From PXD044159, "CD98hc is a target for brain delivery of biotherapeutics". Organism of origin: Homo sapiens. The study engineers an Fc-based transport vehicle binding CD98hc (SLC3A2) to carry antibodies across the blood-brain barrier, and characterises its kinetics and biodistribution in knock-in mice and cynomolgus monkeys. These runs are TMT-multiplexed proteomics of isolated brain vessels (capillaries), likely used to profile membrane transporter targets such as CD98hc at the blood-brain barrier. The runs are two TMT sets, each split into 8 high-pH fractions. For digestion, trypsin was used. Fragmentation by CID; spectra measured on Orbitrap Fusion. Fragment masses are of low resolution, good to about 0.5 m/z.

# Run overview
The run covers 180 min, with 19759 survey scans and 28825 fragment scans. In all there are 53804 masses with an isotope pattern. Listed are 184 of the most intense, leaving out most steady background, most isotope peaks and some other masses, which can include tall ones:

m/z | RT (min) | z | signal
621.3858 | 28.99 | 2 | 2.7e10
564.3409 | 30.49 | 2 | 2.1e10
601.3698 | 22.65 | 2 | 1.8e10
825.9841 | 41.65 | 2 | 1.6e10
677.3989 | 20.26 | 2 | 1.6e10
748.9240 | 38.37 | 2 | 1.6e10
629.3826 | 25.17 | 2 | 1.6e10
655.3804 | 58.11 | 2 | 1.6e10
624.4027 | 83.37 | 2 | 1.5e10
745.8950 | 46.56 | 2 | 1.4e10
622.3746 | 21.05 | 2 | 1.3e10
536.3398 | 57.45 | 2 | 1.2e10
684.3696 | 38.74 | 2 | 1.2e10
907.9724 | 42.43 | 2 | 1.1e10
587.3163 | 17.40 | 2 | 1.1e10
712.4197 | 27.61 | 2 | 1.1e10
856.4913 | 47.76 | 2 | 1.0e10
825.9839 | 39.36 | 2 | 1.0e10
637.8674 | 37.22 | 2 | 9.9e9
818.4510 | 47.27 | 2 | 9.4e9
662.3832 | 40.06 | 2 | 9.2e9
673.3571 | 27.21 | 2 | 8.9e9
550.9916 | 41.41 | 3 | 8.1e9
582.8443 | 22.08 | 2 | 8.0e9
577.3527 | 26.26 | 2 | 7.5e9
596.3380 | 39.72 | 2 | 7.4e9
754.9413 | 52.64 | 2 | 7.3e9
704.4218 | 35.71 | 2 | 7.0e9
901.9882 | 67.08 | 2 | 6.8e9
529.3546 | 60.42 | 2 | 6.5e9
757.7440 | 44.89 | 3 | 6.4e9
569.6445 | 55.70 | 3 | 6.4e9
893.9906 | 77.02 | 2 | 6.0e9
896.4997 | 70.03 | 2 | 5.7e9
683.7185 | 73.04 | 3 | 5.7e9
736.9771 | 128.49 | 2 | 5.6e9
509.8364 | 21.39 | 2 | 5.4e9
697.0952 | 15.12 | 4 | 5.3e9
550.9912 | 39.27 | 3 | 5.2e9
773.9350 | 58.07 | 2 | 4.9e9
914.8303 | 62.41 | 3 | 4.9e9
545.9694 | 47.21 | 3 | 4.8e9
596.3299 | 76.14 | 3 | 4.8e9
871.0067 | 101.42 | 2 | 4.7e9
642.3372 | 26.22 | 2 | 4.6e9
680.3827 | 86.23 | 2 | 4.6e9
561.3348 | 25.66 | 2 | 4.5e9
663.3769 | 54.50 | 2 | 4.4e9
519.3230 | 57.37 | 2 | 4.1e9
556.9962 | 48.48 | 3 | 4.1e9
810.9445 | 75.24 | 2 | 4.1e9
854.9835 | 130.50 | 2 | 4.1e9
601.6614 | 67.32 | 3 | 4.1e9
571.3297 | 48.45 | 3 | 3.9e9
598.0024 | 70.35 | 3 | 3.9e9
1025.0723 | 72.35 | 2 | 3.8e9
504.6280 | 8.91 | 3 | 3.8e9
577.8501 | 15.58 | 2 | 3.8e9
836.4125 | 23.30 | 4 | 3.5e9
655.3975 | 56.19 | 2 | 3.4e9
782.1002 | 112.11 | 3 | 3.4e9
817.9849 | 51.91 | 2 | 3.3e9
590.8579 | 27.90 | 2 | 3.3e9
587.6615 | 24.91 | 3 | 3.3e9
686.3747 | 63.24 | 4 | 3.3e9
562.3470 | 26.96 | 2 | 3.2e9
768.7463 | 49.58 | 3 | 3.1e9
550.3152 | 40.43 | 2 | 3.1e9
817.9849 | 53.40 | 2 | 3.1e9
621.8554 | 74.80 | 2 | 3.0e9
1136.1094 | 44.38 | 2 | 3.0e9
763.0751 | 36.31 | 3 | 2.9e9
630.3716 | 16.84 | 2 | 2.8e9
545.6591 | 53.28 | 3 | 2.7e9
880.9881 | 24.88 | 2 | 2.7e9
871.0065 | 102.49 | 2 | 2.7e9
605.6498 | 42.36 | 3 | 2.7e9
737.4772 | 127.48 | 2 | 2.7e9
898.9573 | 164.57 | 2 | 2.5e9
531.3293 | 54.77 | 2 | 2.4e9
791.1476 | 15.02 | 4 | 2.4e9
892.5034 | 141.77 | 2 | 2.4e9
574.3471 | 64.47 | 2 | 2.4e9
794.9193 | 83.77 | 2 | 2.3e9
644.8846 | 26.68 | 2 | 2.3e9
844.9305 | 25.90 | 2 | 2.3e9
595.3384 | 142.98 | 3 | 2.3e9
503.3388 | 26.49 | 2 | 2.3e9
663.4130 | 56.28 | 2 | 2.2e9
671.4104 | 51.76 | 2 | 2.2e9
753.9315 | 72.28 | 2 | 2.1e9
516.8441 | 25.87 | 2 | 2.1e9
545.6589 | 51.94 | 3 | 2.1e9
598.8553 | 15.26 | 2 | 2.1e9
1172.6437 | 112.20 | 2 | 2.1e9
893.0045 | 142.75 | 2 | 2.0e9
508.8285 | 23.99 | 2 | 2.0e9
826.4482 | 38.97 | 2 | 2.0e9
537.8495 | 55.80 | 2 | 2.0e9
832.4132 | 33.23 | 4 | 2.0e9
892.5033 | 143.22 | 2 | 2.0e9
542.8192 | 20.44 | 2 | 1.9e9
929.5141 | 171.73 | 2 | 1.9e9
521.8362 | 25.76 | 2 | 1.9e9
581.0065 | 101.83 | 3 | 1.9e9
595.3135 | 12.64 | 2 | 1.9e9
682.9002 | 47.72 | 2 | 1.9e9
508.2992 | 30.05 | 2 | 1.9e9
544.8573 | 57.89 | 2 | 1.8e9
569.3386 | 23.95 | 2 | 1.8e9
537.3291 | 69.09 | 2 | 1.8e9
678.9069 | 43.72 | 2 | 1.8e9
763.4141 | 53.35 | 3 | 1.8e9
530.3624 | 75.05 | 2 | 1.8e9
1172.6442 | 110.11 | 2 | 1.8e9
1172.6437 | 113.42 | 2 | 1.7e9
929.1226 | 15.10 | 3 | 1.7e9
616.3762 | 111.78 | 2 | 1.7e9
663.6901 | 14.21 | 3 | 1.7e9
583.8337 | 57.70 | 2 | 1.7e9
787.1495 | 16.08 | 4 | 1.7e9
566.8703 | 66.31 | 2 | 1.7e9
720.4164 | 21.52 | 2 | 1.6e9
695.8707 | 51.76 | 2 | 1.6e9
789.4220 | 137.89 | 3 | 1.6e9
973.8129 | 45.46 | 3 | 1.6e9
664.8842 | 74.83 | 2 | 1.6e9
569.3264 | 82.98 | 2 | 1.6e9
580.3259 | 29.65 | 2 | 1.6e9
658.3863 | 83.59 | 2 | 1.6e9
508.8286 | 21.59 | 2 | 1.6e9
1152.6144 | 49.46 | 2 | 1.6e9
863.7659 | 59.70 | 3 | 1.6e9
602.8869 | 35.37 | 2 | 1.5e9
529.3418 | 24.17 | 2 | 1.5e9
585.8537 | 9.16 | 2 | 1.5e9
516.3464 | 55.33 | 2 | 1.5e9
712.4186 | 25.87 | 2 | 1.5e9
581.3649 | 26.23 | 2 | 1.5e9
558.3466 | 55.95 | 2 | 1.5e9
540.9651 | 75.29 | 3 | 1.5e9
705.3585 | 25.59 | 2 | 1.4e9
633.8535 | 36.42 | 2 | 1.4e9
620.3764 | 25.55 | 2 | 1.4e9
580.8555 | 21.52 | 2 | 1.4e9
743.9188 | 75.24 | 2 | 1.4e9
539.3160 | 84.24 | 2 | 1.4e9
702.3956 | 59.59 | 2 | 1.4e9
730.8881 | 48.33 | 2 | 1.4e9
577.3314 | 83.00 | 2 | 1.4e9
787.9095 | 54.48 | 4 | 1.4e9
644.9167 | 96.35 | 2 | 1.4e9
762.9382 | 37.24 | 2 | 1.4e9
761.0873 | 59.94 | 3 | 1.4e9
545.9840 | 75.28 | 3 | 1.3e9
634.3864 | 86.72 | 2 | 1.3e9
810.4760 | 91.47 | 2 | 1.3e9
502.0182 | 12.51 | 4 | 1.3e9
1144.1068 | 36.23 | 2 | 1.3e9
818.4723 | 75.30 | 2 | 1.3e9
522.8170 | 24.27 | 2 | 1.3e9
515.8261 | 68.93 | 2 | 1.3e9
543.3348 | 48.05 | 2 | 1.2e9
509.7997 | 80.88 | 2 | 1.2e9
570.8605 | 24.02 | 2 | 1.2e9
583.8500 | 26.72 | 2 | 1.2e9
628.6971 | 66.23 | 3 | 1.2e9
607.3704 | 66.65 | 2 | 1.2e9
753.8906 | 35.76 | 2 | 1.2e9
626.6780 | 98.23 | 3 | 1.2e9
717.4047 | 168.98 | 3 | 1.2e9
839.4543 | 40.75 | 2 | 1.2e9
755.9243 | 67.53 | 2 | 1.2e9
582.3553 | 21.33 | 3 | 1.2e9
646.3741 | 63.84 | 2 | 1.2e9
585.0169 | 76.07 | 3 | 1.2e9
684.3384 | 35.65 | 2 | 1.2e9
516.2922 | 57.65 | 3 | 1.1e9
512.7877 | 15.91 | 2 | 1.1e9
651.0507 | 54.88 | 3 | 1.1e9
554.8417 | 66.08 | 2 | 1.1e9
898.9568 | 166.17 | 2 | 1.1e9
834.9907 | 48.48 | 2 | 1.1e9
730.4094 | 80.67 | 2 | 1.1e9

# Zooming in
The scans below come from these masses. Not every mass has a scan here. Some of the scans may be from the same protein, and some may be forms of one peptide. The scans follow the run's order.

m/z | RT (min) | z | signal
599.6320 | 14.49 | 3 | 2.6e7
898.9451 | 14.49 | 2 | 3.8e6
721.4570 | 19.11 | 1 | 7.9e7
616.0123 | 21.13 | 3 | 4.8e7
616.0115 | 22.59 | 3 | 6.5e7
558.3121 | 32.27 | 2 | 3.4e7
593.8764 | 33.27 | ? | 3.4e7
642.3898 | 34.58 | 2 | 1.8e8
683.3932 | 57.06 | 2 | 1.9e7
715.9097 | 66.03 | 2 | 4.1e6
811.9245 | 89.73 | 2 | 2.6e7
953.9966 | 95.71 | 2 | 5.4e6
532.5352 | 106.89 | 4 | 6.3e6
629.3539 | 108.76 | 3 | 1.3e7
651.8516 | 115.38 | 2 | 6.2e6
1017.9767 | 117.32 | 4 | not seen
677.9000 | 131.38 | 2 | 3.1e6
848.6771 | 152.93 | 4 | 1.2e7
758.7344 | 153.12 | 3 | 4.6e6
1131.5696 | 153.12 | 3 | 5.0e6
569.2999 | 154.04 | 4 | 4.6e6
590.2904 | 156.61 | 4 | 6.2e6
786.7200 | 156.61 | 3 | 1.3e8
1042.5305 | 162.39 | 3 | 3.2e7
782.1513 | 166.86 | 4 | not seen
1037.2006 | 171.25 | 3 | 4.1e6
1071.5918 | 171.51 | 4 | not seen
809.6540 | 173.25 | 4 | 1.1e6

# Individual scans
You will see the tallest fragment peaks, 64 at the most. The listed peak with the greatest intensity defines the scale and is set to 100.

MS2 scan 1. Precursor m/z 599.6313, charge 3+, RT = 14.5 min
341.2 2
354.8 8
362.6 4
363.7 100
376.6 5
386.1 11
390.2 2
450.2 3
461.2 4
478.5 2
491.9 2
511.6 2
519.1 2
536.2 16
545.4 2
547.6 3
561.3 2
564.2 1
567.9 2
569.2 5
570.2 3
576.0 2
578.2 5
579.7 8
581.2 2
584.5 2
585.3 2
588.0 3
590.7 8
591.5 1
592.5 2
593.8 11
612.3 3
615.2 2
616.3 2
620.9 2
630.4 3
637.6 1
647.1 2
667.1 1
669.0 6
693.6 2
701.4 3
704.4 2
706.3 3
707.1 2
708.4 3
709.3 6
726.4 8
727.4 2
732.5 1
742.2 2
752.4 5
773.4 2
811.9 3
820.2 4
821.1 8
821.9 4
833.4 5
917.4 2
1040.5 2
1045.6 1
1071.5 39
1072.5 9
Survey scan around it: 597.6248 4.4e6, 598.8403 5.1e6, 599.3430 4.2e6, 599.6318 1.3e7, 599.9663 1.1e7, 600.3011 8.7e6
Explained peaks: 386.1: y4 | 726.4: y7 +PSR | 363.7: y7^2 | 1045.6: y10 +FGD | 669.0: y13^2 +PGH | 704.4: y14^2 +A | 390.2: b1 +[TMT6plex]-C[Carbamidomethyl] | 461.2: b2 +A | 615.2: b4 +PG | 752.4: b5 +H | 1071.5: b8 +FGD | 536.2: b8^2 | 811.9: b14^2 | 612.3: y6-NH3 | 708.4: y7-H2O | 354.8: y7-H2O^2 | 593.8: precursor-H2O^3 | 727.4: y7 M+1 | 1072.5: b8 M+1
Best hit: [TMT6plex]-C[Carbamidomethyl]APGHFGDPSRPGGR, confident
Protein: Laminin subunit beta-2 (LAMB2, P55268)

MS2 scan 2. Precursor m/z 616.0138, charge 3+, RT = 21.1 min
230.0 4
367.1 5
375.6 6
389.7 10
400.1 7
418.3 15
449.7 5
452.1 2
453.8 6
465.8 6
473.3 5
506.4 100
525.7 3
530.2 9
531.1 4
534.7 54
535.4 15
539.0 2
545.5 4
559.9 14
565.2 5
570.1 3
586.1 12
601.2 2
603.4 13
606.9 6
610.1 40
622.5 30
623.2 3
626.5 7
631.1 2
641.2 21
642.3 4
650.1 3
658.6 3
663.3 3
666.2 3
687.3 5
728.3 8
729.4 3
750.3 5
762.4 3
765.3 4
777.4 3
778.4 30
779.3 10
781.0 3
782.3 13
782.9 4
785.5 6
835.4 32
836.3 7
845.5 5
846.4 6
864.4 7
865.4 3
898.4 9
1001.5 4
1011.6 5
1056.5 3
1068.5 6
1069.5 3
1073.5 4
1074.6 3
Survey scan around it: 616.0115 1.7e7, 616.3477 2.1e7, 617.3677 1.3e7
Explained peaks: 473.3: y2 +PK[TMT6plex] | 530.2: y3 +G | 728.3: y5 +PT | 785.5: y6 +G | 898.4: y7 +P[Oxidation] | 449.7: y7^2 | 1011.6: y8 +P[Oxidation] | 506.4: y8^2 | 1068.5: y9 +G | 534.7: y9^2 | 603.4: y10^2 +H | 400.1: b2 +[TMT6plex]-GL | 641.2: b5 +P[Oxidation]GA | 778.4: b6 +H | 389.7: b6^2 | 835.4: b7 +G | 418.3: b7^2 | 559.9: b10^2 +P[Oxidation]P[Oxidation]G | 687.3: b13^2 +PTG | 610.1: precursor-H2O^3 | 642.3: b5 M+1 | 729.4: y5 M+1 | 779.3: b6 M+1 | 836.3: b7 M+1 | 1069.5: y9 M+1
Best hit: [TMT6plex]-GLP[Oxidation]GAHGP[Oxidation]P[Oxidation]GPTGPK[TMT6plex], leaning
Protein: Collagen alpha-2(VIII) chain (COL8A2, P25067), if the peptide is right

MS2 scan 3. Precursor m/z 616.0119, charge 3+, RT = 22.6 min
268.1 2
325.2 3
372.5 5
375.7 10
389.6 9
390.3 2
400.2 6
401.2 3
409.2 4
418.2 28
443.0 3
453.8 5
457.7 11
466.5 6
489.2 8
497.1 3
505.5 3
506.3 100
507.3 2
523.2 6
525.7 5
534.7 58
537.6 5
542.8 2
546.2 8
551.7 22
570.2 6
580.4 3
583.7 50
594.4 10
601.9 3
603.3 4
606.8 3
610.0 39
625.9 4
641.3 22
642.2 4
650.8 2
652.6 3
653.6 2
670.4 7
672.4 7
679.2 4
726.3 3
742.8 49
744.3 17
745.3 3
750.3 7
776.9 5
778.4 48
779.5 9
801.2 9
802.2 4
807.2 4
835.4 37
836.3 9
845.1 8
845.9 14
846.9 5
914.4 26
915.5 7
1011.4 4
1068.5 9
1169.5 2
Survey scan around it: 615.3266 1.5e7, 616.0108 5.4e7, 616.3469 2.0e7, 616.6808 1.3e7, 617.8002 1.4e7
Explained peaks: 489.2: y2 +P[Oxidation]K[TMT6plex] | 546.2: y3 +G | 744.3: y5 +PT | 801.2: y6 +G | 914.4: y7 +P[Oxidation] | 1011.4: y8 +P | 506.3: y8^2 | 1068.5: y9 +G | 534.7: y9^2 | 603.3: y10^2 +H | 400.2: b2 +[TMT6plex]-GL | 570.2: b4 +P[Oxidation]G | 641.3: b5 +A | 778.4: b6 +H | 389.6: b6^2 | 835.4: b7 +G | 418.2: b7^2 | 523.2: b9^2 +PP[Oxidation] | 551.7: b10^2 +G | 650.8: b12^2 +PT | 726.3: y5-H2O | 594.4: y10-H2O^2 | 457.7: y7^2 or b8-H2O^2 | 610.0: precursor-H2O^3 | 642.2: b5 M+1 | 745.3: y5 M+1 | 779.5: b6 M+1 | 802.2: y6 M+1 | 836.3: b7 M+1 | 915.5: y7 M+1
Best hit: [TMT6plex]-GLP[Oxidation]GAHGPP[Oxidation]GPTGP[Oxidation]K[TMT6plex], leaning
Protein: Collagen alpha-2(VIII) chain (COL8A2, P25067), if the peptide is right

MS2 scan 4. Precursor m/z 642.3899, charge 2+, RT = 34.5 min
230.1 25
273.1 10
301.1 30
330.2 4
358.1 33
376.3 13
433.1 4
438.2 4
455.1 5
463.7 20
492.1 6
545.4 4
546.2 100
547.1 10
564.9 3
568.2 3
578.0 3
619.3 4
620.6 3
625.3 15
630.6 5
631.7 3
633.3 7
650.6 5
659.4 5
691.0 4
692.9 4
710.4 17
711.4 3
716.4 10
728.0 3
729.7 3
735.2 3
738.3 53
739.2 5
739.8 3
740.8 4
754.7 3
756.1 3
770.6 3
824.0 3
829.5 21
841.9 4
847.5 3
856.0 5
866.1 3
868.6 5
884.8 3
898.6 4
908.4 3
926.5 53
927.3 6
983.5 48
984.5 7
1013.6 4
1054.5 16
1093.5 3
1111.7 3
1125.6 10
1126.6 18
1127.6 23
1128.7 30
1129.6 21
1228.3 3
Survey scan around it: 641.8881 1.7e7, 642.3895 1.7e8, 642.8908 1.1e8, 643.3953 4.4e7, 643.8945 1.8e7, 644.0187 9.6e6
Explained peaks: 376.3: y1 +K[TMT6plex] | 433.1: y2 +G | 546.2: y3 +P[Oxidation] | 659.4: y4 +L | 716.4: y5 +G | 829.5: y6 +P[Oxidation] | 926.5: y7 +P | 463.7: y7^2 | 983.5: y8 +G | 301.1: b1 +[TMT6plex]-A | 358.1: b2 +G | 455.1: b3 +P | 568.2: b4 +P[Oxidation] | 625.3: b5 +G | 738.3: b6 +L | 273.1: a1 | 710.4: a6 | 633.3: precursor-H2O^2 | 547.1: y3 M+1 | 739.2: b6 M+1 | 927.3: y7 M+1 | 984.5: y8 M+1
Best hit: [TMT6plex]-AGPP[Oxidation]GLP[Oxidation]GK[TMT6plex], fairly confident
Protein: Collagen alpha-2(VIII) chain (COL8A2, P25067)

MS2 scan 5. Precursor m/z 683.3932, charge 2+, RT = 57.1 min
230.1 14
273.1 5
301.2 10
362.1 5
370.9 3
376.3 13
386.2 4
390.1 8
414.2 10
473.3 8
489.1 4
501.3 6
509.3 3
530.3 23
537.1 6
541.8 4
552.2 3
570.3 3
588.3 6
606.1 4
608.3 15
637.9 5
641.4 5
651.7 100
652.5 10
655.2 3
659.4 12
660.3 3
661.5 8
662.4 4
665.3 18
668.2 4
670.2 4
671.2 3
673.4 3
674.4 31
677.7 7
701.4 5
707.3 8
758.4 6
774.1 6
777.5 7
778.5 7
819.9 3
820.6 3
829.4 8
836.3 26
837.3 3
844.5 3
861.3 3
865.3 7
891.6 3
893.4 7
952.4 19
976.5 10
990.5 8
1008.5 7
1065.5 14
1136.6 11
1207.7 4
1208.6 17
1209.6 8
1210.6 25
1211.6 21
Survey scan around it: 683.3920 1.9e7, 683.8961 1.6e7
Explained peaks: 376.3: y1 +K[TMT6plex] | 665.3: y3 +C[Carbamidomethyl]E | 778.5: y4 +L | 952.4: y6 +SS | 1065.5: y7 +L | 301.2: b1 +[TMT6plex]-A | 414.2: b2 +L | 501.3: b3 +S | 588.3: b4 +S | 701.4: b5 +L | 861.3: b6 +C[Carbamidomethyl] | 990.5: b7 +E | 570.3: b4-H2O | 273.1: a1 | 386.2: a2 | 473.3: a3 | 674.4: precursor-H2O^2
Best hit: [TMT6plex]-ALSSLC[Carbamidomethyl]EK[TMT6plex], confident
Protein: Laminin subunit beta-2 (LAMB2, P55268)

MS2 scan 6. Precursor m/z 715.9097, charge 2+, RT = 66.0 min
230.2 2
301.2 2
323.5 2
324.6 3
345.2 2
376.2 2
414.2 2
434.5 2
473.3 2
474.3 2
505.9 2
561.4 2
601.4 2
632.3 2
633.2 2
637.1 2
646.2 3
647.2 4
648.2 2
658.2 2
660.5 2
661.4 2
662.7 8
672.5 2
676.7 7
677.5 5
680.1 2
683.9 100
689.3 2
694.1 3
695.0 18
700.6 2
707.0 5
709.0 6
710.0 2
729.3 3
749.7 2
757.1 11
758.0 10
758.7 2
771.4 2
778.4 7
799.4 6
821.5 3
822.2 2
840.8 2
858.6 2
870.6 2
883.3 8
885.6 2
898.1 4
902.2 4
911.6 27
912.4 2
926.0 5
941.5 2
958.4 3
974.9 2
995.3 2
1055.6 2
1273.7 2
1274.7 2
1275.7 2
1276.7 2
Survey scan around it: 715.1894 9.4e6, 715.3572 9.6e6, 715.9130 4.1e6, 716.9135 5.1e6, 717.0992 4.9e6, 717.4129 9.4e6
Explained peaks: 376.2: y1 +K[TMT6plex] | 799.4: y4 +PYY | 870.6: y5 +A | 414.2: b2 +[TMT6plex]-AL | 632.3: b4 +M[Oxidation]A | 729.3: b5 +P | 707.0: precursor-H2O^2
Best hit: [TMT6plex]-ALM[Oxidation]APYYK[TMT6plex], fairly confident
Protein: Matrix metalloproteinase-28 (MMP28, Q9H239)

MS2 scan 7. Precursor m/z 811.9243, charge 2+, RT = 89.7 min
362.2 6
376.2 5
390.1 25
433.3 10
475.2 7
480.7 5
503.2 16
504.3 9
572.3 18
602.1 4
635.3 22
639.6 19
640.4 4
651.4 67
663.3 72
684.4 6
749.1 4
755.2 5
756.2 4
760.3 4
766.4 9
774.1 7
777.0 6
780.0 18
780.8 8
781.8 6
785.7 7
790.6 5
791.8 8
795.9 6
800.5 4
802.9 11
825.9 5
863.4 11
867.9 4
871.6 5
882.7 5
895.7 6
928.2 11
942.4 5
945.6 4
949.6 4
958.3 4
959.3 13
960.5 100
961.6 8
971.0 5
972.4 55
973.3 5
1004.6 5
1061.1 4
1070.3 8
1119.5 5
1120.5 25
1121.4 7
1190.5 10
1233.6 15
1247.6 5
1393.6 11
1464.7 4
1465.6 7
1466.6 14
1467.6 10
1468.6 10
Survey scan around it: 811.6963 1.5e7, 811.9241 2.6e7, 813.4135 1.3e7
Explained peaks: 376.2: y1 +K[TMT6plex] | 433.3: y2 +G | 504.3: y3 +A | 651.4: y4 +F | 766.4: y5 +D | 863.4: y6 +P | 960.5: y7 +P | 480.7: y7^2 | 1120.5: y8 +C[Carbamidomethyl] | 1233.6: y9 +L | 390.1: b1 +[TMT6plex]-C[Carbamidomethyl] | 503.2: b2 +L | 663.3: b3 +C[Carbamidomethyl] | 760.3: b4 +P | 972.4: b6 +PD | 1119.5: b7 +F | 1190.5: b8 +A | 1247.6: b9 +G | 942.4: y7-H2O | 362.2: a1 | 475.2: a2 | 635.3: a3 | 802.9: precursor-H2O^2 | 961.6: y7 M+1 | 973.3: b6 M+1 | 1121.4: y8 M+1
Best hit: [TMT6plex]-C[Carbamidomethyl]LC[Carbamidomethyl]PPDFAGK[TMT6plex], confident
Protein: Latent-transforming growth factor beta-binding protein 4 (LTBP4, Q8N2S1)

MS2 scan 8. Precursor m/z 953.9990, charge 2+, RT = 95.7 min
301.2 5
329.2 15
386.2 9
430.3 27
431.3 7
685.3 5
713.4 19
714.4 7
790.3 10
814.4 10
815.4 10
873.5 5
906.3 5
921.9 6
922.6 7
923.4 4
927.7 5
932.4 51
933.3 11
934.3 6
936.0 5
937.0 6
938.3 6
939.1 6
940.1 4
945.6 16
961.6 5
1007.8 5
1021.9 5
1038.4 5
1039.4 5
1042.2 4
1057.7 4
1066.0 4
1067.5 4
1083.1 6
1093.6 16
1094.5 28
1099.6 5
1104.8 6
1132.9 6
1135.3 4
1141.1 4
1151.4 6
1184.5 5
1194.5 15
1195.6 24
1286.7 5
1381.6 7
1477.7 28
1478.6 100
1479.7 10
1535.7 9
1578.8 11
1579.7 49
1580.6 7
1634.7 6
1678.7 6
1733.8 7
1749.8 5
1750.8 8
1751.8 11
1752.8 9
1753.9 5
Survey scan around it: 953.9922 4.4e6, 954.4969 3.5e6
Explained peaks: 1093.6: y10 | 1194.5: y11 +T | 1477.7: y14 +PGE | 1578.8: y15 +T | 790.3: y15^2 | 329.2: b1 +[TMT6plex]-V | 430.3: b2 +T | 713.4: b5 +PGE | 814.4: b6 +T | 1184.5: b9 +PSW | 301.2: a1 | 431.3: b2 M+1 | 714.4: b5 M+1
Best hit: [TMT6plex]-VTPGETPSWTGSGFVR, leaning
Protein: Laminin subunit beta-2 (LAMB2, P55268), if the peptide is right

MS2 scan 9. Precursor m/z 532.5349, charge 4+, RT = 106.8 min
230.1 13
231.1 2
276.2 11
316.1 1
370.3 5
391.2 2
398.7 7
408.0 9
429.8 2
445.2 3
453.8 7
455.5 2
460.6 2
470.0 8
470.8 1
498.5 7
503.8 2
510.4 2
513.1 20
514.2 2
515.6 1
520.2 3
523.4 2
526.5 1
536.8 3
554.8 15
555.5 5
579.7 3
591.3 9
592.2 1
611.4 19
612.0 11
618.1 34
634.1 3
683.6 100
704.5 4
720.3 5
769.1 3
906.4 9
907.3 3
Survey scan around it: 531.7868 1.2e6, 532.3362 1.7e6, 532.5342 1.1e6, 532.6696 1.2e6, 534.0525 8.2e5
Explained peaks: 276.2: y2 +TR | 391.2: y3 +D | 520.2: y4 +E | 591.3: y5 +A | 720.3: y6 +E | 906.4: y7 +W | 453.8: y7^2 | 510.4: y8^2 +I | 498.5: b6^2 | 554.8: b7^2 +L | 611.4: b8^2 +I | 408.0: b8^3 | 704.5: b9^2 +W | 769.1: b10^2 +E | 513.1: b10^3 | 618.1: b13^3 +AED | 592.2: y5 M+1 | 907.3: y7 M+1
Best hit: [TMT6plex]-RPFLDHLIWEAEDTR, confident
Protein: Laminin subunit beta-2 (LAMB2, P55268)

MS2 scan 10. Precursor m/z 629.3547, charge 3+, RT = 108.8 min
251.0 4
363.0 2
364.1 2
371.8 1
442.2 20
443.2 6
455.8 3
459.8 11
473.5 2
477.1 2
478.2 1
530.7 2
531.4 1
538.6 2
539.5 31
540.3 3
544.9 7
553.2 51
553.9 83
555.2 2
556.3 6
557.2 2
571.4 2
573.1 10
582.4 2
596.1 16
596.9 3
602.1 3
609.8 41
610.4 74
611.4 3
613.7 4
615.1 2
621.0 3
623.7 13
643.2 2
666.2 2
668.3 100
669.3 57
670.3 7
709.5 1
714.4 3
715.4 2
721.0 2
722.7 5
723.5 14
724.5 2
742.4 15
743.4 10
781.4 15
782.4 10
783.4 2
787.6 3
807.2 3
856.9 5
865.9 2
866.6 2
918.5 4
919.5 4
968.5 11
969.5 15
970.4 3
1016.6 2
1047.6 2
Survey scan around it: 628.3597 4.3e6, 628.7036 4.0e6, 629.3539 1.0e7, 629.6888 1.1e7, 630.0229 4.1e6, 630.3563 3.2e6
Explained peaks: 442.2: y4 | 571.4: y5 +E | 668.3: y6 +P | 781.4: y7 +L | 918.5: y8 +H | 459.8: y8^2 | 573.1: y10^2 +PE | 556.3: b3 +[TMT6plex]-LVN | 742.4: b4 +W | 968.5: b6 +PE | 553.2: b7^2 +H | 609.8: b8^2 +L | 443.2: y4 M+1 | 557.2: b3 M+1 | 669.3: y6 M+1 | 782.4: y7 M+1
Best hit: [TMT6plex]-LVNWPEHLPEPAVR, confident
Protein: Matrix metalloproteinase-28 (MMP28, Q9H239)

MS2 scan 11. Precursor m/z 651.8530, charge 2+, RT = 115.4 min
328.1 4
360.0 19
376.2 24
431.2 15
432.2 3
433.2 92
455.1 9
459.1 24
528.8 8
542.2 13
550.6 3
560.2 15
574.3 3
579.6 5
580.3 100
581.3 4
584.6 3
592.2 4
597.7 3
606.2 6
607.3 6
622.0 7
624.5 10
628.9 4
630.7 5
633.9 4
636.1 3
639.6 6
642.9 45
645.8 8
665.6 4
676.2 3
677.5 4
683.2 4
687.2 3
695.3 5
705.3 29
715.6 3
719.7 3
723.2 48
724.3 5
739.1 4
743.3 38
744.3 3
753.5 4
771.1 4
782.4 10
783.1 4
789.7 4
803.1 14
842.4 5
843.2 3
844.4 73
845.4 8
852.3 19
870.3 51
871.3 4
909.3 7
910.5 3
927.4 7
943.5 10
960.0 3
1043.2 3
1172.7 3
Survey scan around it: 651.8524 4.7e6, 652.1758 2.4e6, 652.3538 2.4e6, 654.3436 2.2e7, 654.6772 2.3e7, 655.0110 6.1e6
Explained peaks: 376.2: y1 +K[TMT6plex] | 433.2: y2 +G | 580.3: y3 +F | 743.3: y4 +Y | 844.4: y5 +T | 943.5: y6 +V | 528.8: y7^2 +L | 360.0: b3 +MDL | 459.1: b4 +V | 560.2: b5 +T | 723.2: b6 +Y | 870.3: b7 +F | 927.4: b8 +G | 542.2: b5-H2O | 705.3: b6-H2O | 852.3: b7-H2O | 909.3: b8-H2O | 431.2: a4 | 642.9: precursor-H2O^2 | 581.3: y3 M+1 | 724.3: b6 M+1 | 744.3: y4 M+1 | 845.4: y5 M+1 | 871.3: b7 M+1
Best hit: MDLVTYFGK[TMT6plex], confident
Protein: 2',3'-cyclic-nucleotide 3'-phosphodiesterase (CNP, P09543)

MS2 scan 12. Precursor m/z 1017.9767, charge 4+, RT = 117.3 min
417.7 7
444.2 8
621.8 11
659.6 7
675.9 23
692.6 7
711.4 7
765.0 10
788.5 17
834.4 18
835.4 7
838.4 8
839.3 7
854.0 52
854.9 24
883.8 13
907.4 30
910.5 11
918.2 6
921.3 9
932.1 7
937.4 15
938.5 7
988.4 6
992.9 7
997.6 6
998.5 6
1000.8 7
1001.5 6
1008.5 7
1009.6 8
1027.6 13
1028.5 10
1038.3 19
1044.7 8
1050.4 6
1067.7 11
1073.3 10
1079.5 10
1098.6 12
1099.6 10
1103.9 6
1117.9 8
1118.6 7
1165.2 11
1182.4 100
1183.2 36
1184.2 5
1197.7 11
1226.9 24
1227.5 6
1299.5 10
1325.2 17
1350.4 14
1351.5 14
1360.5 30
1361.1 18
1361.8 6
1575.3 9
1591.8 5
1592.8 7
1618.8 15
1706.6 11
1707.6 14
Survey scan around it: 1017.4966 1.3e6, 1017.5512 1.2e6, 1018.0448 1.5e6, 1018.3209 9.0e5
Explained peaks: 834.4: y8 | 417.7: y8^2 | 921.3: y9 +S | 1350.4: y13 | 675.9: y13^2 | 1706.6: y17 | 854.0: y17^2 | 918.2: y19^2 +GA | 1103.9: y22^2 +LVC[Carbamidomethyl] | 932.1: b15^2 | 1038.3: b17^2 +LV | 1117.9: b18^2 +C[Carbamidomethyl] | 765.0: b19^3 +G | 1182.4: b20^2 +A | 883.8: b23^3 +P[Oxidation]GD | 1360.5: b24^2 +A | 907.4: b24^3 | 1050.4: b28^3 | 1079.5: b29^3 +S | 1165.2: b31^3 +PC[Carbamidomethyl] | 1226.9: b34^3 +GGA | 788.5: b20^3 or y16-H2O^2 | 835.4: y8 M+1
Best hit: [TMT6plex]-LSAHTHTLSLTDINELVC[Carbamidomethyl]GAP[Oxidation]GDAPC[Carbamidomethyl]ATSPC[Carbamidomethyl]GGAGC[Carbamidomethyl]R, doubtful
Protein: Laminin subunit beta-2 (LAMB2, P55268), if the peptide is right

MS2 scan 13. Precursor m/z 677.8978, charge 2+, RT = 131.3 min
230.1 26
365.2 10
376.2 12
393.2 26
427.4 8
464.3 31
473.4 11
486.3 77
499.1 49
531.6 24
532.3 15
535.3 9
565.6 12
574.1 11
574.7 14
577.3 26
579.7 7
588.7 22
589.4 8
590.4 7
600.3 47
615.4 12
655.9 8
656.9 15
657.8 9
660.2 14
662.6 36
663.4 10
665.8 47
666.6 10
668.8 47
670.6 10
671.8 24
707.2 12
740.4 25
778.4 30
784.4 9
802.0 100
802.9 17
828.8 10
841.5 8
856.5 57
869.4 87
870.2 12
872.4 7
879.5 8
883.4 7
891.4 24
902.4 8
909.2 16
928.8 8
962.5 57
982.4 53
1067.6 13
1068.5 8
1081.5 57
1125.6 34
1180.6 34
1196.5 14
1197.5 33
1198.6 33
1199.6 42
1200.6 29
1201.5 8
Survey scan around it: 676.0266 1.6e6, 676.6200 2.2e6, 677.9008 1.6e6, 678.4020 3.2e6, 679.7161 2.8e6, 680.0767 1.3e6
Explained peaks: 486.3: y4 | 615.4: y5 +E | 778.4: y6 +Y | 891.4: y7 +L | 962.5: y8 +A | 393.2: b1 +[TMT6plex]-Y | 464.3: b2 +A | 577.3: b3 +L | 740.4: b4 +Y | 869.4: b5 +E | 982.4: b6 +L | 1081.5: b7 +V | 1180.6: b8 +V | 365.2: a1 | 841.5: a5 | 668.8: precursor-H2O^2 | 870.2: b5 M+1
Best hit: [TMT6plex]-YALYELVVR, confident
Protein: Laminin subunit beta-2 (LAMB2, P55268)

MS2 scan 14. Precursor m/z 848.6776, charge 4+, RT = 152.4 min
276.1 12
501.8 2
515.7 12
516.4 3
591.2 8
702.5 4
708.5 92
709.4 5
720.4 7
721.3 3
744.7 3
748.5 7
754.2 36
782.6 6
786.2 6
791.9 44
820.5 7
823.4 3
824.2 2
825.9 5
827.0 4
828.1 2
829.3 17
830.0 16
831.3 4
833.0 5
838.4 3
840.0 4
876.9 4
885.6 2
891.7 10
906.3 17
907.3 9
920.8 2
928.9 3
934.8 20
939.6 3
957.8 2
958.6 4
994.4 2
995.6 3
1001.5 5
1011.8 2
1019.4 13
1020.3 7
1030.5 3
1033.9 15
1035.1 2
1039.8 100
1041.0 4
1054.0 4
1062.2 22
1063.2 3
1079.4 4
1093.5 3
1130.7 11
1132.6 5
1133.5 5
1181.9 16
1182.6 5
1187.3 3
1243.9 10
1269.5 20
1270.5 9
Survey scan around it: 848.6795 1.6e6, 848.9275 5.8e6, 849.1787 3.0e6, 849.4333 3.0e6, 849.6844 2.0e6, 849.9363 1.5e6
Relative to scan 9, this peptide measures about 1264.57 Da heavier. The peaks in common include scan 9's y2, y5, y6 and y7. Shifted by that mass, divided by the ion's charge: scan 9's b6^2 to 1130.7 (b16^2 here), b7^2 to 1187.3 (b17^2 here), b8^2 to 1243.9 (b18^2 here), b10^3 to 934.8 (b20^3 here), b13^3 to 1039.8 (b23^3 here).
Explained peaks: 276.1: y2 +TR | 591.2: y5 +AED | 720.4: y6 +E | 906.3: y7 +W | 1019.4: y8 +I | 1132.6: y9 +L | 1269.5: y10 +H | 1181.9: y19^2 | 1030.5: b6 | 515.7: b6^2 | 825.9: b11^2 | 1062.2: b15^2 | 708.5: b15^3 | 1130.7: b16^2 +H | 754.2: b16^3 | 1187.3: b17^2 +L | 791.9: b17^3 | 1243.9: b18^2 +I | 891.7: b19^3 +W | 934.8: b20^3 +E | 1039.8: b23^3 +AED | 721.3: y6 M+1 | 907.3: y7 M+1 | 1020.3: y8 M+1 | 1270.5: y10 M+1
Best hit: [TMT6plex]-RC[Carbamidomethyl]EQVQPGYFRPFLDHLIWEAEDTR, confident
Protein: Laminin subunit beta-2 (LAMB2, P55268)

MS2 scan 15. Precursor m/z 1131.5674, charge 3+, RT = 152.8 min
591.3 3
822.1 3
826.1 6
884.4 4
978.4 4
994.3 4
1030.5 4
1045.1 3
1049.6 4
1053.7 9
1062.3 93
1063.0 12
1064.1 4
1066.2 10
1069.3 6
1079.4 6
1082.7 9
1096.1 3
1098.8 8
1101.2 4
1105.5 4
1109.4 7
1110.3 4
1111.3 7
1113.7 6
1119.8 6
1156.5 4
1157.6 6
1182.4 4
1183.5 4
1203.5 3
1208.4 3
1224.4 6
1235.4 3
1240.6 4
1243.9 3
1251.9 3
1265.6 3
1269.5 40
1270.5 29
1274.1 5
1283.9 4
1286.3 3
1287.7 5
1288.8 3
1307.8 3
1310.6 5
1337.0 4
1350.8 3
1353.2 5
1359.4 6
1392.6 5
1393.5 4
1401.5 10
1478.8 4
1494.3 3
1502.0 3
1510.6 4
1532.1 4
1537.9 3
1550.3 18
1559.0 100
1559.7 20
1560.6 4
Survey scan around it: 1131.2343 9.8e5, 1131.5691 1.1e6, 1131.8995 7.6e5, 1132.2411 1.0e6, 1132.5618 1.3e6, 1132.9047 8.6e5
Explained peaks: 591.3: y5 | 1269.5: y10 | 1359.4: y22^2 | 1030.5: b6 | 1062.3: b15^2 | 1243.9: b18^2 +HLI | 1401.5: b20^2 +WE | 1559.0: b23^2 +AED | 1550.3: b23-NH3^2 or b23-H2O^2 | 1270.5: y10 M+1
Best hit: [TMT6plex]-RC[Carbamidomethyl]EQVQPGYFRPFLDHLIWEAEDTR via the M+1 peak, leaning
Protein: Laminin subunit beta-2 (LAMB2, P55268), if the peptide is right

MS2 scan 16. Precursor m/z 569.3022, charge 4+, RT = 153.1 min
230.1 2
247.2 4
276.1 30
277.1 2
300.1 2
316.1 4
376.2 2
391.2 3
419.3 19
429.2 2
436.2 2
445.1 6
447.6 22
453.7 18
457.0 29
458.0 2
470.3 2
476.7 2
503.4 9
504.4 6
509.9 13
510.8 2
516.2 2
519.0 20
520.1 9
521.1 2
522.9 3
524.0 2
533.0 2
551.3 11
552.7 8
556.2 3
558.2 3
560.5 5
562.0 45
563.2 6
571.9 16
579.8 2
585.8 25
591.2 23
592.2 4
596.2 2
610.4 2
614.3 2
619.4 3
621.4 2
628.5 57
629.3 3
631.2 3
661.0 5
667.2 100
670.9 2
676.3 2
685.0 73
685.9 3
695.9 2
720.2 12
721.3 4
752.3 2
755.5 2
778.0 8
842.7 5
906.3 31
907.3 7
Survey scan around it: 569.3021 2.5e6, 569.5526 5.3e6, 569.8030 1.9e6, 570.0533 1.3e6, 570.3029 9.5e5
Compared with scan 9, the neutral mass is about 147.07 Da heavier. The peaks in common include scan 9's y2, y3, y5, y6, y7 and y7^2. Moved by the same mass, divided by the ion's charge: scan 9's b6^2 to 571.9 (b7^2 here), b7^2 to 628.5 (b8^2 here), b8^2 to 685.0 (b9^2 here), b8^3 to 457.0 (b9^3 here), b9^2 to 778.0 (b10^2 here).
Explained peaks: 276.1: y2 +TR | 391.2: y3 +D | 591.2: y5 +AE | 720.2: y6 +E | 906.3: y7 +W | 453.7: y7^2 | 503.4: b6^2 | 571.9: b7^2 +H | 628.5: b8^2 +L | 419.3: b8^3 | 685.0: b9^2 +I | 457.0: b9^3 | 778.0: b10^2 +W | 519.0: b10^3 | 562.0: b11^3 +E | 585.8: b12^3 +A | 667.2: b14^3 +ED | 592.2: y5 M+1 | 721.3: y6 M+1 | 907.3: y7 M+1
Best hit: [TMT6plex]-FRPFLDHLIWEAEDTR, confident
Protein: Laminin subunit beta-2 (LAMB2, P55268)

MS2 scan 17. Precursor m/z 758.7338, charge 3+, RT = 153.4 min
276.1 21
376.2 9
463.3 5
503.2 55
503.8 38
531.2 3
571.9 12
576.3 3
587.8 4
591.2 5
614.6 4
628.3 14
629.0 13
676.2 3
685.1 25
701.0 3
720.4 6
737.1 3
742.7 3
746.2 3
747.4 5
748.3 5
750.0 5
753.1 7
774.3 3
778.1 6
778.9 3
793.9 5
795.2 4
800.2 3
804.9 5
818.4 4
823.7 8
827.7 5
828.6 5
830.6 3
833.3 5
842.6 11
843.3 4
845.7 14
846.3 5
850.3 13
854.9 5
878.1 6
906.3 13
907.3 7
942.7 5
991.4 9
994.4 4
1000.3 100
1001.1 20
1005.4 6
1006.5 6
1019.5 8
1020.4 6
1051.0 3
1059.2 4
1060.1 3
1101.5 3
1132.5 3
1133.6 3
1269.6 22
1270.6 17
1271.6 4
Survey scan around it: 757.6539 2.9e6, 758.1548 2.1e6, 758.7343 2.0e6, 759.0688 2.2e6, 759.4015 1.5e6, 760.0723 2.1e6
Same neutral mass as scan 16, at another charge and at about the same time. Shared peaks include that scan's b7^2, b8^2, b9^2, b10^2, y2, y5, y6 and y7.
Explained peaks: 276.1: y2 +TR | 591.2: y5 +AED | 720.4: y6 +E | 906.3: y7 +W | 1019.5: y8 +I | 1132.5: y9 +L | 1269.6: y10 +H | 571.9: b7^2 | 628.3: b8^2 +L | 685.1: b9^2 +I | 778.1: b10^2 +W | 842.6: b11^2 +E | 878.1: b12^2 +A | 942.7: b13^2 +E | 1000.3: b14^2 +D | 503.2: b6^2 or y4-NH3 | 991.4: b14-NH3^2 or b14-H2O^2 | 907.3: y7 M+1 | 1020.4: y8 M+1 | 1270.6: y10 M+1
Best hit: [TMT6plex]-FRPFLDHLIWEAEDTR, confident
Protein: Laminin subunit beta-2 (LAMB2, P55268)

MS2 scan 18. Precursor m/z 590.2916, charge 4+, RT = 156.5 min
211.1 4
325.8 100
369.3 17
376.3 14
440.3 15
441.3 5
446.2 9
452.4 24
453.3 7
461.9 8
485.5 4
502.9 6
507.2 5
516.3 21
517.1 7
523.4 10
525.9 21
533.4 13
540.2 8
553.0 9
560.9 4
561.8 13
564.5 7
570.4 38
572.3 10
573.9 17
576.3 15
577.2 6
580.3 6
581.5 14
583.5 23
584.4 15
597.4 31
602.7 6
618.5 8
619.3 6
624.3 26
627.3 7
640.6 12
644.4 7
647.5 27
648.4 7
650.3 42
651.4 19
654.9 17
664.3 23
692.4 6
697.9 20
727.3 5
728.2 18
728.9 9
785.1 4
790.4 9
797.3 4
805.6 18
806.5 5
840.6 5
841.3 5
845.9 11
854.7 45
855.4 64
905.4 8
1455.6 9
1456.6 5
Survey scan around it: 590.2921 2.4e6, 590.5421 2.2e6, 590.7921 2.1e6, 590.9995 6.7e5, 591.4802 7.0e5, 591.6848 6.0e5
Explained peaks: 369.3: y3 +PPR | 440.3: y4 +A | 650.3: y6 +PL | 325.8: y6^2 | 452.4: y9^2 +PGV | 525.9: y10^2 +F | 583.5: y11^2 +D | 647.5: y13^2 +GA | 727.3: y14^2 +C[Carbamidomethyl] | 785.1: y15^2 +D | 540.2: b2 +[TMT6plex]-YF | 627.3: b3 +S | 790.4: b4 +Y | 905.4: b5 +D | 533.4: b6^2 +C[Carbamidomethyl] | 561.8: b7^2 +G | 597.4: b8^2 +A | 654.9: b9^2 +D | 1455.6: b10 +F | 728.2: b10^2 | 805.6: b12^2 +PG | 854.7: b13^2 +V | 845.9: b13-H2O^2 | 441.3: y4 M+1 | 651.4: y6 M+1 | 1456.6: b10 M+1
Best hit: [TMT6plex]-YFSYDC[Carbamidomethyl]GADFPGVPLAPPR, confident
Protein: Laminin subunit beta-2 (LAMB2, P55268)

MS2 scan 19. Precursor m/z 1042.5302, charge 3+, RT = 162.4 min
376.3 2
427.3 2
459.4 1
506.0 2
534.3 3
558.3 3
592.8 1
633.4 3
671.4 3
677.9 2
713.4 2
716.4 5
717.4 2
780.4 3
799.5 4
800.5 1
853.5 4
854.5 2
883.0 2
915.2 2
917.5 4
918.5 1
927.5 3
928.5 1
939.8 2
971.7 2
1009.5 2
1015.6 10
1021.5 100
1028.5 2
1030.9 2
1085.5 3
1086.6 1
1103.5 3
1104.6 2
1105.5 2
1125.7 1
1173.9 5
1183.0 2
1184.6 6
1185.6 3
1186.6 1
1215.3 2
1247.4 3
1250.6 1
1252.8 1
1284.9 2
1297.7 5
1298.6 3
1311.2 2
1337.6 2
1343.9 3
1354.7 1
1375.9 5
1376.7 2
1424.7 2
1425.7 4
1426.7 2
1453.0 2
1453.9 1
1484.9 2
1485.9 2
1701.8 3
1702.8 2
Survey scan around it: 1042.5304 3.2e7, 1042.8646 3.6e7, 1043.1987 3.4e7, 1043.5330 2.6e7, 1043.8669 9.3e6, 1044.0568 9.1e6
Explained peaks: 376.3: y1 +K[TMT6plex] | 633.4: y3 +QE | 780.4: y4 +M[Oxidation] | 917.5: y5 +H | 1103.5: y6 +W | 558.3: b3 +[TMT6plex]-AQE | 671.4: b4 +L | 799.5: b5 +Q | 927.5: b6 +Q | 1184.6: b9 +TGV | 1297.7: b10 +L | 1425.7: b12 +GA | 1701.8: b14 +FE | 1173.9: b19^2 | 1247.4: b20^2 +M[Oxidation] | 1375.9: b22^2 +QE | 800.5: b5 M+1 | 918.5: y5 M+1 | 928.5: b6 M+1 | 1104.6: y6 M+1 | 1185.6: b9 M+1 | 1298.6: b10 M+1 | 1426.7: b12 M+1 | 1702.8: b14 M+1
Best hit: [TMT6plex]-AQELQQTGVLGAFESSFWHM[Oxidation]QEK[TMT6plex], confident
Protein: Laminin subunit beta-2 (LAMB2, P55268)

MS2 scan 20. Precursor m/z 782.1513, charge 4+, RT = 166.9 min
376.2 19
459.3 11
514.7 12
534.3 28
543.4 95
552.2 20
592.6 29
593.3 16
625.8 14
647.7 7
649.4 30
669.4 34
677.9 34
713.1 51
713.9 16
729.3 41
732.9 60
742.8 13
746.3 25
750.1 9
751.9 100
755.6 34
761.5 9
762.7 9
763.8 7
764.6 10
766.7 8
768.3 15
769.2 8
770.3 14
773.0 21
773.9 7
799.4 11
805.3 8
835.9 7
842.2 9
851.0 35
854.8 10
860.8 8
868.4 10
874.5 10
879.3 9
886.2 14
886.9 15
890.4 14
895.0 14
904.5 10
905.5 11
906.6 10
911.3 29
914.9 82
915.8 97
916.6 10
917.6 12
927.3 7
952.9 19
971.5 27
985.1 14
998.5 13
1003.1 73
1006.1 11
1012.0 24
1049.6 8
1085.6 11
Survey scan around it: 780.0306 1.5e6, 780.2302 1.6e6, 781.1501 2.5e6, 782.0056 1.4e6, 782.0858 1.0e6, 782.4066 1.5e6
Same neutral mass as scan 19, in a different charge state, but 4 min later. The peaks in common include scan 19's b5, b6, y1 and y5.
Explained peaks: 376.2: y1 +K[TMT6plex] | 917.6: y5 | 459.3: y5^2 | 625.8: y7^2 +FW | 851.0: y11^2 | 914.9: y13^2 +GA | 971.5: y14^2 +L | 1049.6: y16^2 +GV | 799.4: b5 | 927.3: b6 +Q | 1085.6: b8 +TG | 677.9: b11^2 +VLG | 895.0: b15^2 | 1003.1: b17-H2O^2 | 713.1: y9^2 or b12^2 | 1012.0: b17^2 or y15-H2O^2
Best hit: [TMT6plex]-AQELQQTGVLGAFESSFWHM[Oxidation]QEK[TMT6plex], confident
Protein: Laminin subunit beta-2 (LAMB2, P55268)

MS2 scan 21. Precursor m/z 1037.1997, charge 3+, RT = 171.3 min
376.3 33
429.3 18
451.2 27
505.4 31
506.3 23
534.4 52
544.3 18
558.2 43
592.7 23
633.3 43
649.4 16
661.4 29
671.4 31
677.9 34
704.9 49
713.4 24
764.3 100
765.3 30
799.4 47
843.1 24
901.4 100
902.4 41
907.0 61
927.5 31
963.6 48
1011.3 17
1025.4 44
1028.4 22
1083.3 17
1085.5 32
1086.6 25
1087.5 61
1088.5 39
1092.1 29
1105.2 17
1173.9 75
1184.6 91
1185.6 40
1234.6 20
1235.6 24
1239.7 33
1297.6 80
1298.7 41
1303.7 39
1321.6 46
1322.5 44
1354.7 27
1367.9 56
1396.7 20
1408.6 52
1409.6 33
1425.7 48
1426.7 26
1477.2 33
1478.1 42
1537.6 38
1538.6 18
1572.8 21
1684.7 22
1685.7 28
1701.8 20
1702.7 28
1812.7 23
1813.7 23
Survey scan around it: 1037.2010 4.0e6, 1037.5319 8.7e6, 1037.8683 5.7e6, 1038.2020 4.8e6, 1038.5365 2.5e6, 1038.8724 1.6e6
Against scan 19, the neutral mass is about 15.99 Da lighter. Recurring here: scan 19's b6, b9, b10, b12, b14, b19^2, y1 and y3. Shifted by that mass, divided by the ion's charge: scan 19's b22^2 to 1367.9, y4 to 764.3, y5 to 901.4, y6 to 1087.5.
Explained peaks: 376.3: y1 +K[TMT6plex] | 505.4: y2 +E | 633.3: y3 +Q | 764.3: y4 +M | 901.4: y5 +H | 451.2: y5^2 | 1087.5: y6 +W | 544.3: y6^2 | 1234.6: y7 +F | 1321.6: y8 +S | 661.4: y8^2 | 1408.6: y9 +S | 1537.6: y10 +E | 1684.7: y11 +F | 843.1: y11^2 | 1812.7: y13 +GA | 907.0: y13^2 | 963.6: y14^2 +L | 1092.1: y17^2 +TGV | 429.3: b2 +[TMT6plex]-AQ | 558.2: b3 +E | 671.4: b4 +L | 799.4: b5 +Q | 927.5: b6 +Q | 1028.4: b7 +T | 1085.5: b8 +G | 1184.6: b9 +V | 1297.6: b10 +L | 649.4: b10^2 | 1354.7: b11 +G | 677.9: b11^2 | 1425.7: b12 +A | 713.4: b12^2 | 1572.8: b13 +F | 1701.8: b14 +E | 1105.2: b18^2 | 1173.9: b19^2 +H | 1367.9: b22^2 +MQE | 704.9: y9^2 or b12-H2O^2 | 1396.7: y22-NH3^2 or y22-H2O^2 | 765.3: y4 M+1 | 902.4: y5 M+1 | 1086.6: b8 M+1 | 1088.5: y6 M+1 | 1185.6: b9 M+1 | 1298.7: b10 M+1 | 1322.5: y8 M+1 | 1409.6: y9 M+1 | 1426.7: b12 M+1 | 1538.6: y10 M+1 | 1685.7: y11 M+1 | 1813.7: y13 M+1
Best hit: [TMT6plex]-AQELQQTGVLGAFESSFWHMQEK[TMT6plex], confident
Protein: Laminin subunit beta-2 (LAMB2, P55268)

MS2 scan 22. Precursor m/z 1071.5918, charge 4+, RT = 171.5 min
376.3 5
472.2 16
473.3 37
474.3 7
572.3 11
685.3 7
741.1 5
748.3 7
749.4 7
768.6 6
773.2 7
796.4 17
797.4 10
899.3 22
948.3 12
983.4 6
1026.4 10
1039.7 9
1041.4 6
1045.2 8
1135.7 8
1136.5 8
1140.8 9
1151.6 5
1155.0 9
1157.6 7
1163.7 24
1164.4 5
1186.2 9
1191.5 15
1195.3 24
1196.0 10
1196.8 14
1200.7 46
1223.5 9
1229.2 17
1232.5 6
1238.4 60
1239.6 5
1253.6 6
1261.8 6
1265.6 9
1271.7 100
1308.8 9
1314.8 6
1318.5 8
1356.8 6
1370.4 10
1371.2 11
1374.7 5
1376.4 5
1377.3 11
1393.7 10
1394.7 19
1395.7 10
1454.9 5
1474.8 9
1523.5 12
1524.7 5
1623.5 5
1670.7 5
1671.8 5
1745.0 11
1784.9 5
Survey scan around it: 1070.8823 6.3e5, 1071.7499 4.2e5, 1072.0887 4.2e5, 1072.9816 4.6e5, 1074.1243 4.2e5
Explained peaks: 376.3: y1 +K[TMT6plex] | 473.3: y2 +P | 572.3: y3 +V | 685.3: y4 +L | 1039.7: y7 +C[Carbamidomethyl]GH | 773.2: y12^2 | 899.3: y15^2 +GPV | 948.3: y16^2 +P | 1026.4: y17^2 +R | 1196.0: y20^2 +IVQ | 1045.2: y26^3 | 1163.7: y29^3 +PEQ[Deamidated] | 472.2: b2 +[TMT6plex]-LE | 796.4: b5 +PQV | 1151.6: b8 +PEQ[Deamidated] | 1195.3: b18^2 | 1370.4: b22^2 | 1155.0: b29^3 | 1200.7: b30^3 +H | 1238.4: b31^3 +L | 1784.9: y30-H2O^2 | 1186.2: b18-H2O^2 | 474.3: y2 M+1 | 797.4: b5 M+1
Best hit: [TMT6plex]-LEPQVPEQ[Deamidated]WAELELIVQRPGPVPAHSLC[Carbamidomethyl]GHLVPK[TMT6plex], doubtful / [TMT6plex]-LEPQVPEQWAELELIVQ[Deamidated]RPGPVPAHSLC[Carbamidomethyl]GHLVPK[TMT6plex], doubtful / [TMT6plex]-LEPQ[Deamidated]VPEQWAELELIVQRPGPVPAHSLC[Carbamidomethyl]GHLVPK[TMT6plex], doubtful / [TMT6plex]-LEPQVPEQWAELELIVQR[Deamidated]PGPVPAHSLC[Carbamidomethyl]GHLVPK[TMT6plex], doubtful
Protein: Laminin subunit beta-2 (LAMB2, P55268)

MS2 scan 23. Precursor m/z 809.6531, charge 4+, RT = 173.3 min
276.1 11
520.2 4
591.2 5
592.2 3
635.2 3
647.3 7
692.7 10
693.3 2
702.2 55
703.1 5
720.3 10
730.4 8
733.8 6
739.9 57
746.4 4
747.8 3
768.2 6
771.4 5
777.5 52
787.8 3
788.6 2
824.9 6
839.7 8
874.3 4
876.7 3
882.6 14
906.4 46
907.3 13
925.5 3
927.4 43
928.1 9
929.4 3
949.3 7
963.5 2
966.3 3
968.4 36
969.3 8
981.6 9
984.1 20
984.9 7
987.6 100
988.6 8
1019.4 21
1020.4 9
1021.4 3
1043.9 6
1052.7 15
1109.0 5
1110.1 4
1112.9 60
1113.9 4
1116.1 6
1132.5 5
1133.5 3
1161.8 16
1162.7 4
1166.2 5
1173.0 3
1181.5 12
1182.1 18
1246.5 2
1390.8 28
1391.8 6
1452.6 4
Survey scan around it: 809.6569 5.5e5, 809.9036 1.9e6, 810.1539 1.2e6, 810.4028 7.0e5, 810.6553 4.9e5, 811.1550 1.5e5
Relative to scan 14, this peptide measures about 156.10 Da lighter. Shared peaks include scan 14's y2, y5, y6, y7, y8, y9 and y19^2. Shifted by that mass, divided by the ion's charge: that scan's b6 to 874.3 (b5 here), b11^2 to 747.8 (b10^2 here), b15^2 to 984.1 (b14^2 here), b16^2 to 1052.7 (b15^2 here), b16^3 to 702.2 (b15^3 here).
Explained peaks: 276.1: y2 +TR | 520.2: y4 +ED | 591.2: y5 +A | 720.3: y6 +E | 906.4: y7 +W | 1019.4: y8 +I | 1132.5: y9 +L | 635.2: y10^2 +H | 692.7: y11^2 +D | 1181.5: y19^2 | 647.3: b3 +[TMT6plex]-C[Carbamidomethyl]EQ | 746.4: b4 +V | 874.3: b5 +Q | 747.8: b10^2 | 984.1: b14^2 | 1052.7: b15^2 +H | 702.2: b15^3 | 1109.0: b16^2 +L | 739.9: b16^3 | 777.5: b17^3 +I | 839.7: b18^3 +W | 882.6: b19^3 +E | 987.6: b22^3 +AED | 907.3: y7 M+1 | 1020.4: y8 M+1 | 1133.5: y9 M+1
Best hit: [TMT6plex]-C[Carbamidomethyl]EQVQPGYFRPFLDHLIWEAEDTR, confident
Protein: Laminin subunit beta-2 (LAMB2, P55268)

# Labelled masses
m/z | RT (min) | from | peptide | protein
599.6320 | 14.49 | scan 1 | [TMT6plex]-C[Carbamidomethyl]APGHFGDPSRPGGR | LAMB2
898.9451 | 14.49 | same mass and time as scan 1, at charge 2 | [TMT6plex]-C[Carbamidomethyl]APGHFGDPSRPGGR | LAMB2
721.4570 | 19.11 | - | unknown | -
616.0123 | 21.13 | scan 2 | [TMT6plex]-GLP[Oxidation]GAHGP[Oxidation]P[Oxidation]GPTGPK[TMT6plex] (uncertain) | COL8A2, if the peptide is right
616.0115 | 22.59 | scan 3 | [TMT6plex]-GLP[Oxidation]GAHGPP[Oxidation]GPTGP[Oxidation]K[TMT6plex] (uncertain) | COL8A2, if the peptide is right
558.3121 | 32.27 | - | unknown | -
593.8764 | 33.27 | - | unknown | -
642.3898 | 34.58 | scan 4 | [TMT6plex]-AGPP[Oxidation]GLP[Oxidation]GK[TMT6plex] | COL8A2
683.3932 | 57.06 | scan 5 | [TMT6plex]-ALSSLC[Carbamidomethyl]EK[TMT6plex] | LAMB2
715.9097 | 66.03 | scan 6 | [TMT6plex]-ALM[Oxidation]APYYK[TMT6plex] | MMP28
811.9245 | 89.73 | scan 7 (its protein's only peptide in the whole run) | [TMT6plex]-C[Carbamidomethyl]LC[Carbamidomethyl]PPDFAGK[TMT6plex] | LTBP4 (rests on one peptide)
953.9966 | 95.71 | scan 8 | [TMT6plex]-VTPGETPSWTGSGFVR (uncertain) | LAMB2, if the peptide is right
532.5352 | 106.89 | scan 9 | [TMT6plex]-RPFLDHLIWEAEDTR | LAMB2
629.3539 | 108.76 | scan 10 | [TMT6plex]-LVNWPEHLPEPAVR | MMP28
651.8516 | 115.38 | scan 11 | MDLVTYFGK[TMT6plex] | CNP
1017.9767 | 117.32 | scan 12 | [TMT6plex]-LSAHTHTLSLTDINELVC[Carbamidomethyl]GAP[Oxidation]GDAPC[Carbamidomethyl]ATSPC[Carbamidomethyl]GGAGC[Carbamidomethyl]R (only a guess) | LAMB2, if the peptide is right
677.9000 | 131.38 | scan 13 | [TMT6plex]-YALYELVVR | LAMB2
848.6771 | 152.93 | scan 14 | [TMT6plex]-RC[Carbamidomethyl]EQVQPGYFRPFLDHLIWEAEDTR | LAMB2
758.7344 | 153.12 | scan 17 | [TMT6plex]-FRPFLDHLIWEAEDTR | LAMB2
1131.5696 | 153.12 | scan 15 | [TMT6plex]-RC[Carbamidomethyl]EQVQPGYFRPFLDHLIWEAEDTR via the M+1 peak (uncertain) | LAMB2, if the peptide is right
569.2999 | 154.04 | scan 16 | [TMT6plex]-FRPFLDHLIWEAEDTR | LAMB2
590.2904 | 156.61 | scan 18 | [TMT6plex]-YFSYDC[Carbamidomethyl]GADFPGVPLAPPR | LAMB2
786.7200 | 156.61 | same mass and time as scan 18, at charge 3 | [TMT6plex]-YFSYDC[Carbamidomethyl]GADFPGVPLAPPR | LAMB2
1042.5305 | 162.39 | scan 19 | [TMT6plex]-AQELQQTGVLGAFESSFWHM[Oxidation]QEK[TMT6plex] | LAMB2
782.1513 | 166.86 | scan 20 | [TMT6plex]-AQELQQTGVLGAFESSFWHM[Oxidation]QEK[TMT6plex] | LAMB2
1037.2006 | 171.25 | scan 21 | [TMT6plex]-AQELQQTGVLGAFESSFWHMQEK[TMT6plex] | LAMB2
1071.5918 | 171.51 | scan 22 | [TMT6plex]-LEPQVPEQ[Deamidated]WAELELIVQRPGPVPAHSLC[Carbamidomethyl]GHLVPK[TMT6plex] (site uncertain) | LAMB2
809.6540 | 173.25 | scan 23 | [TMT6plex]-C[Carbamidomethyl]EQVQPGYFRPFLDHLIWEAEDTR | LAMB2

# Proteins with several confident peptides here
- Scans 1, 5, 9, 13, 14, 16, 17, 18, 19, 20, 21, 22 and 23: 10 peptides of Laminin subunit beta-2 (LAMB2, P55268). These scans cover residues 177-195, 272-280, 551-575, 627-660, 838-845, 968-982 and 1215-1237 of its 1798 residues. Scans 8, 12 and 15 may belong here too.
- Scans 6 and 10: 2 peptides of Matrix metalloproteinase-28 (MMP28, Q9H239). These scans cover residues 139-152 and 256-263 of its 520 residues.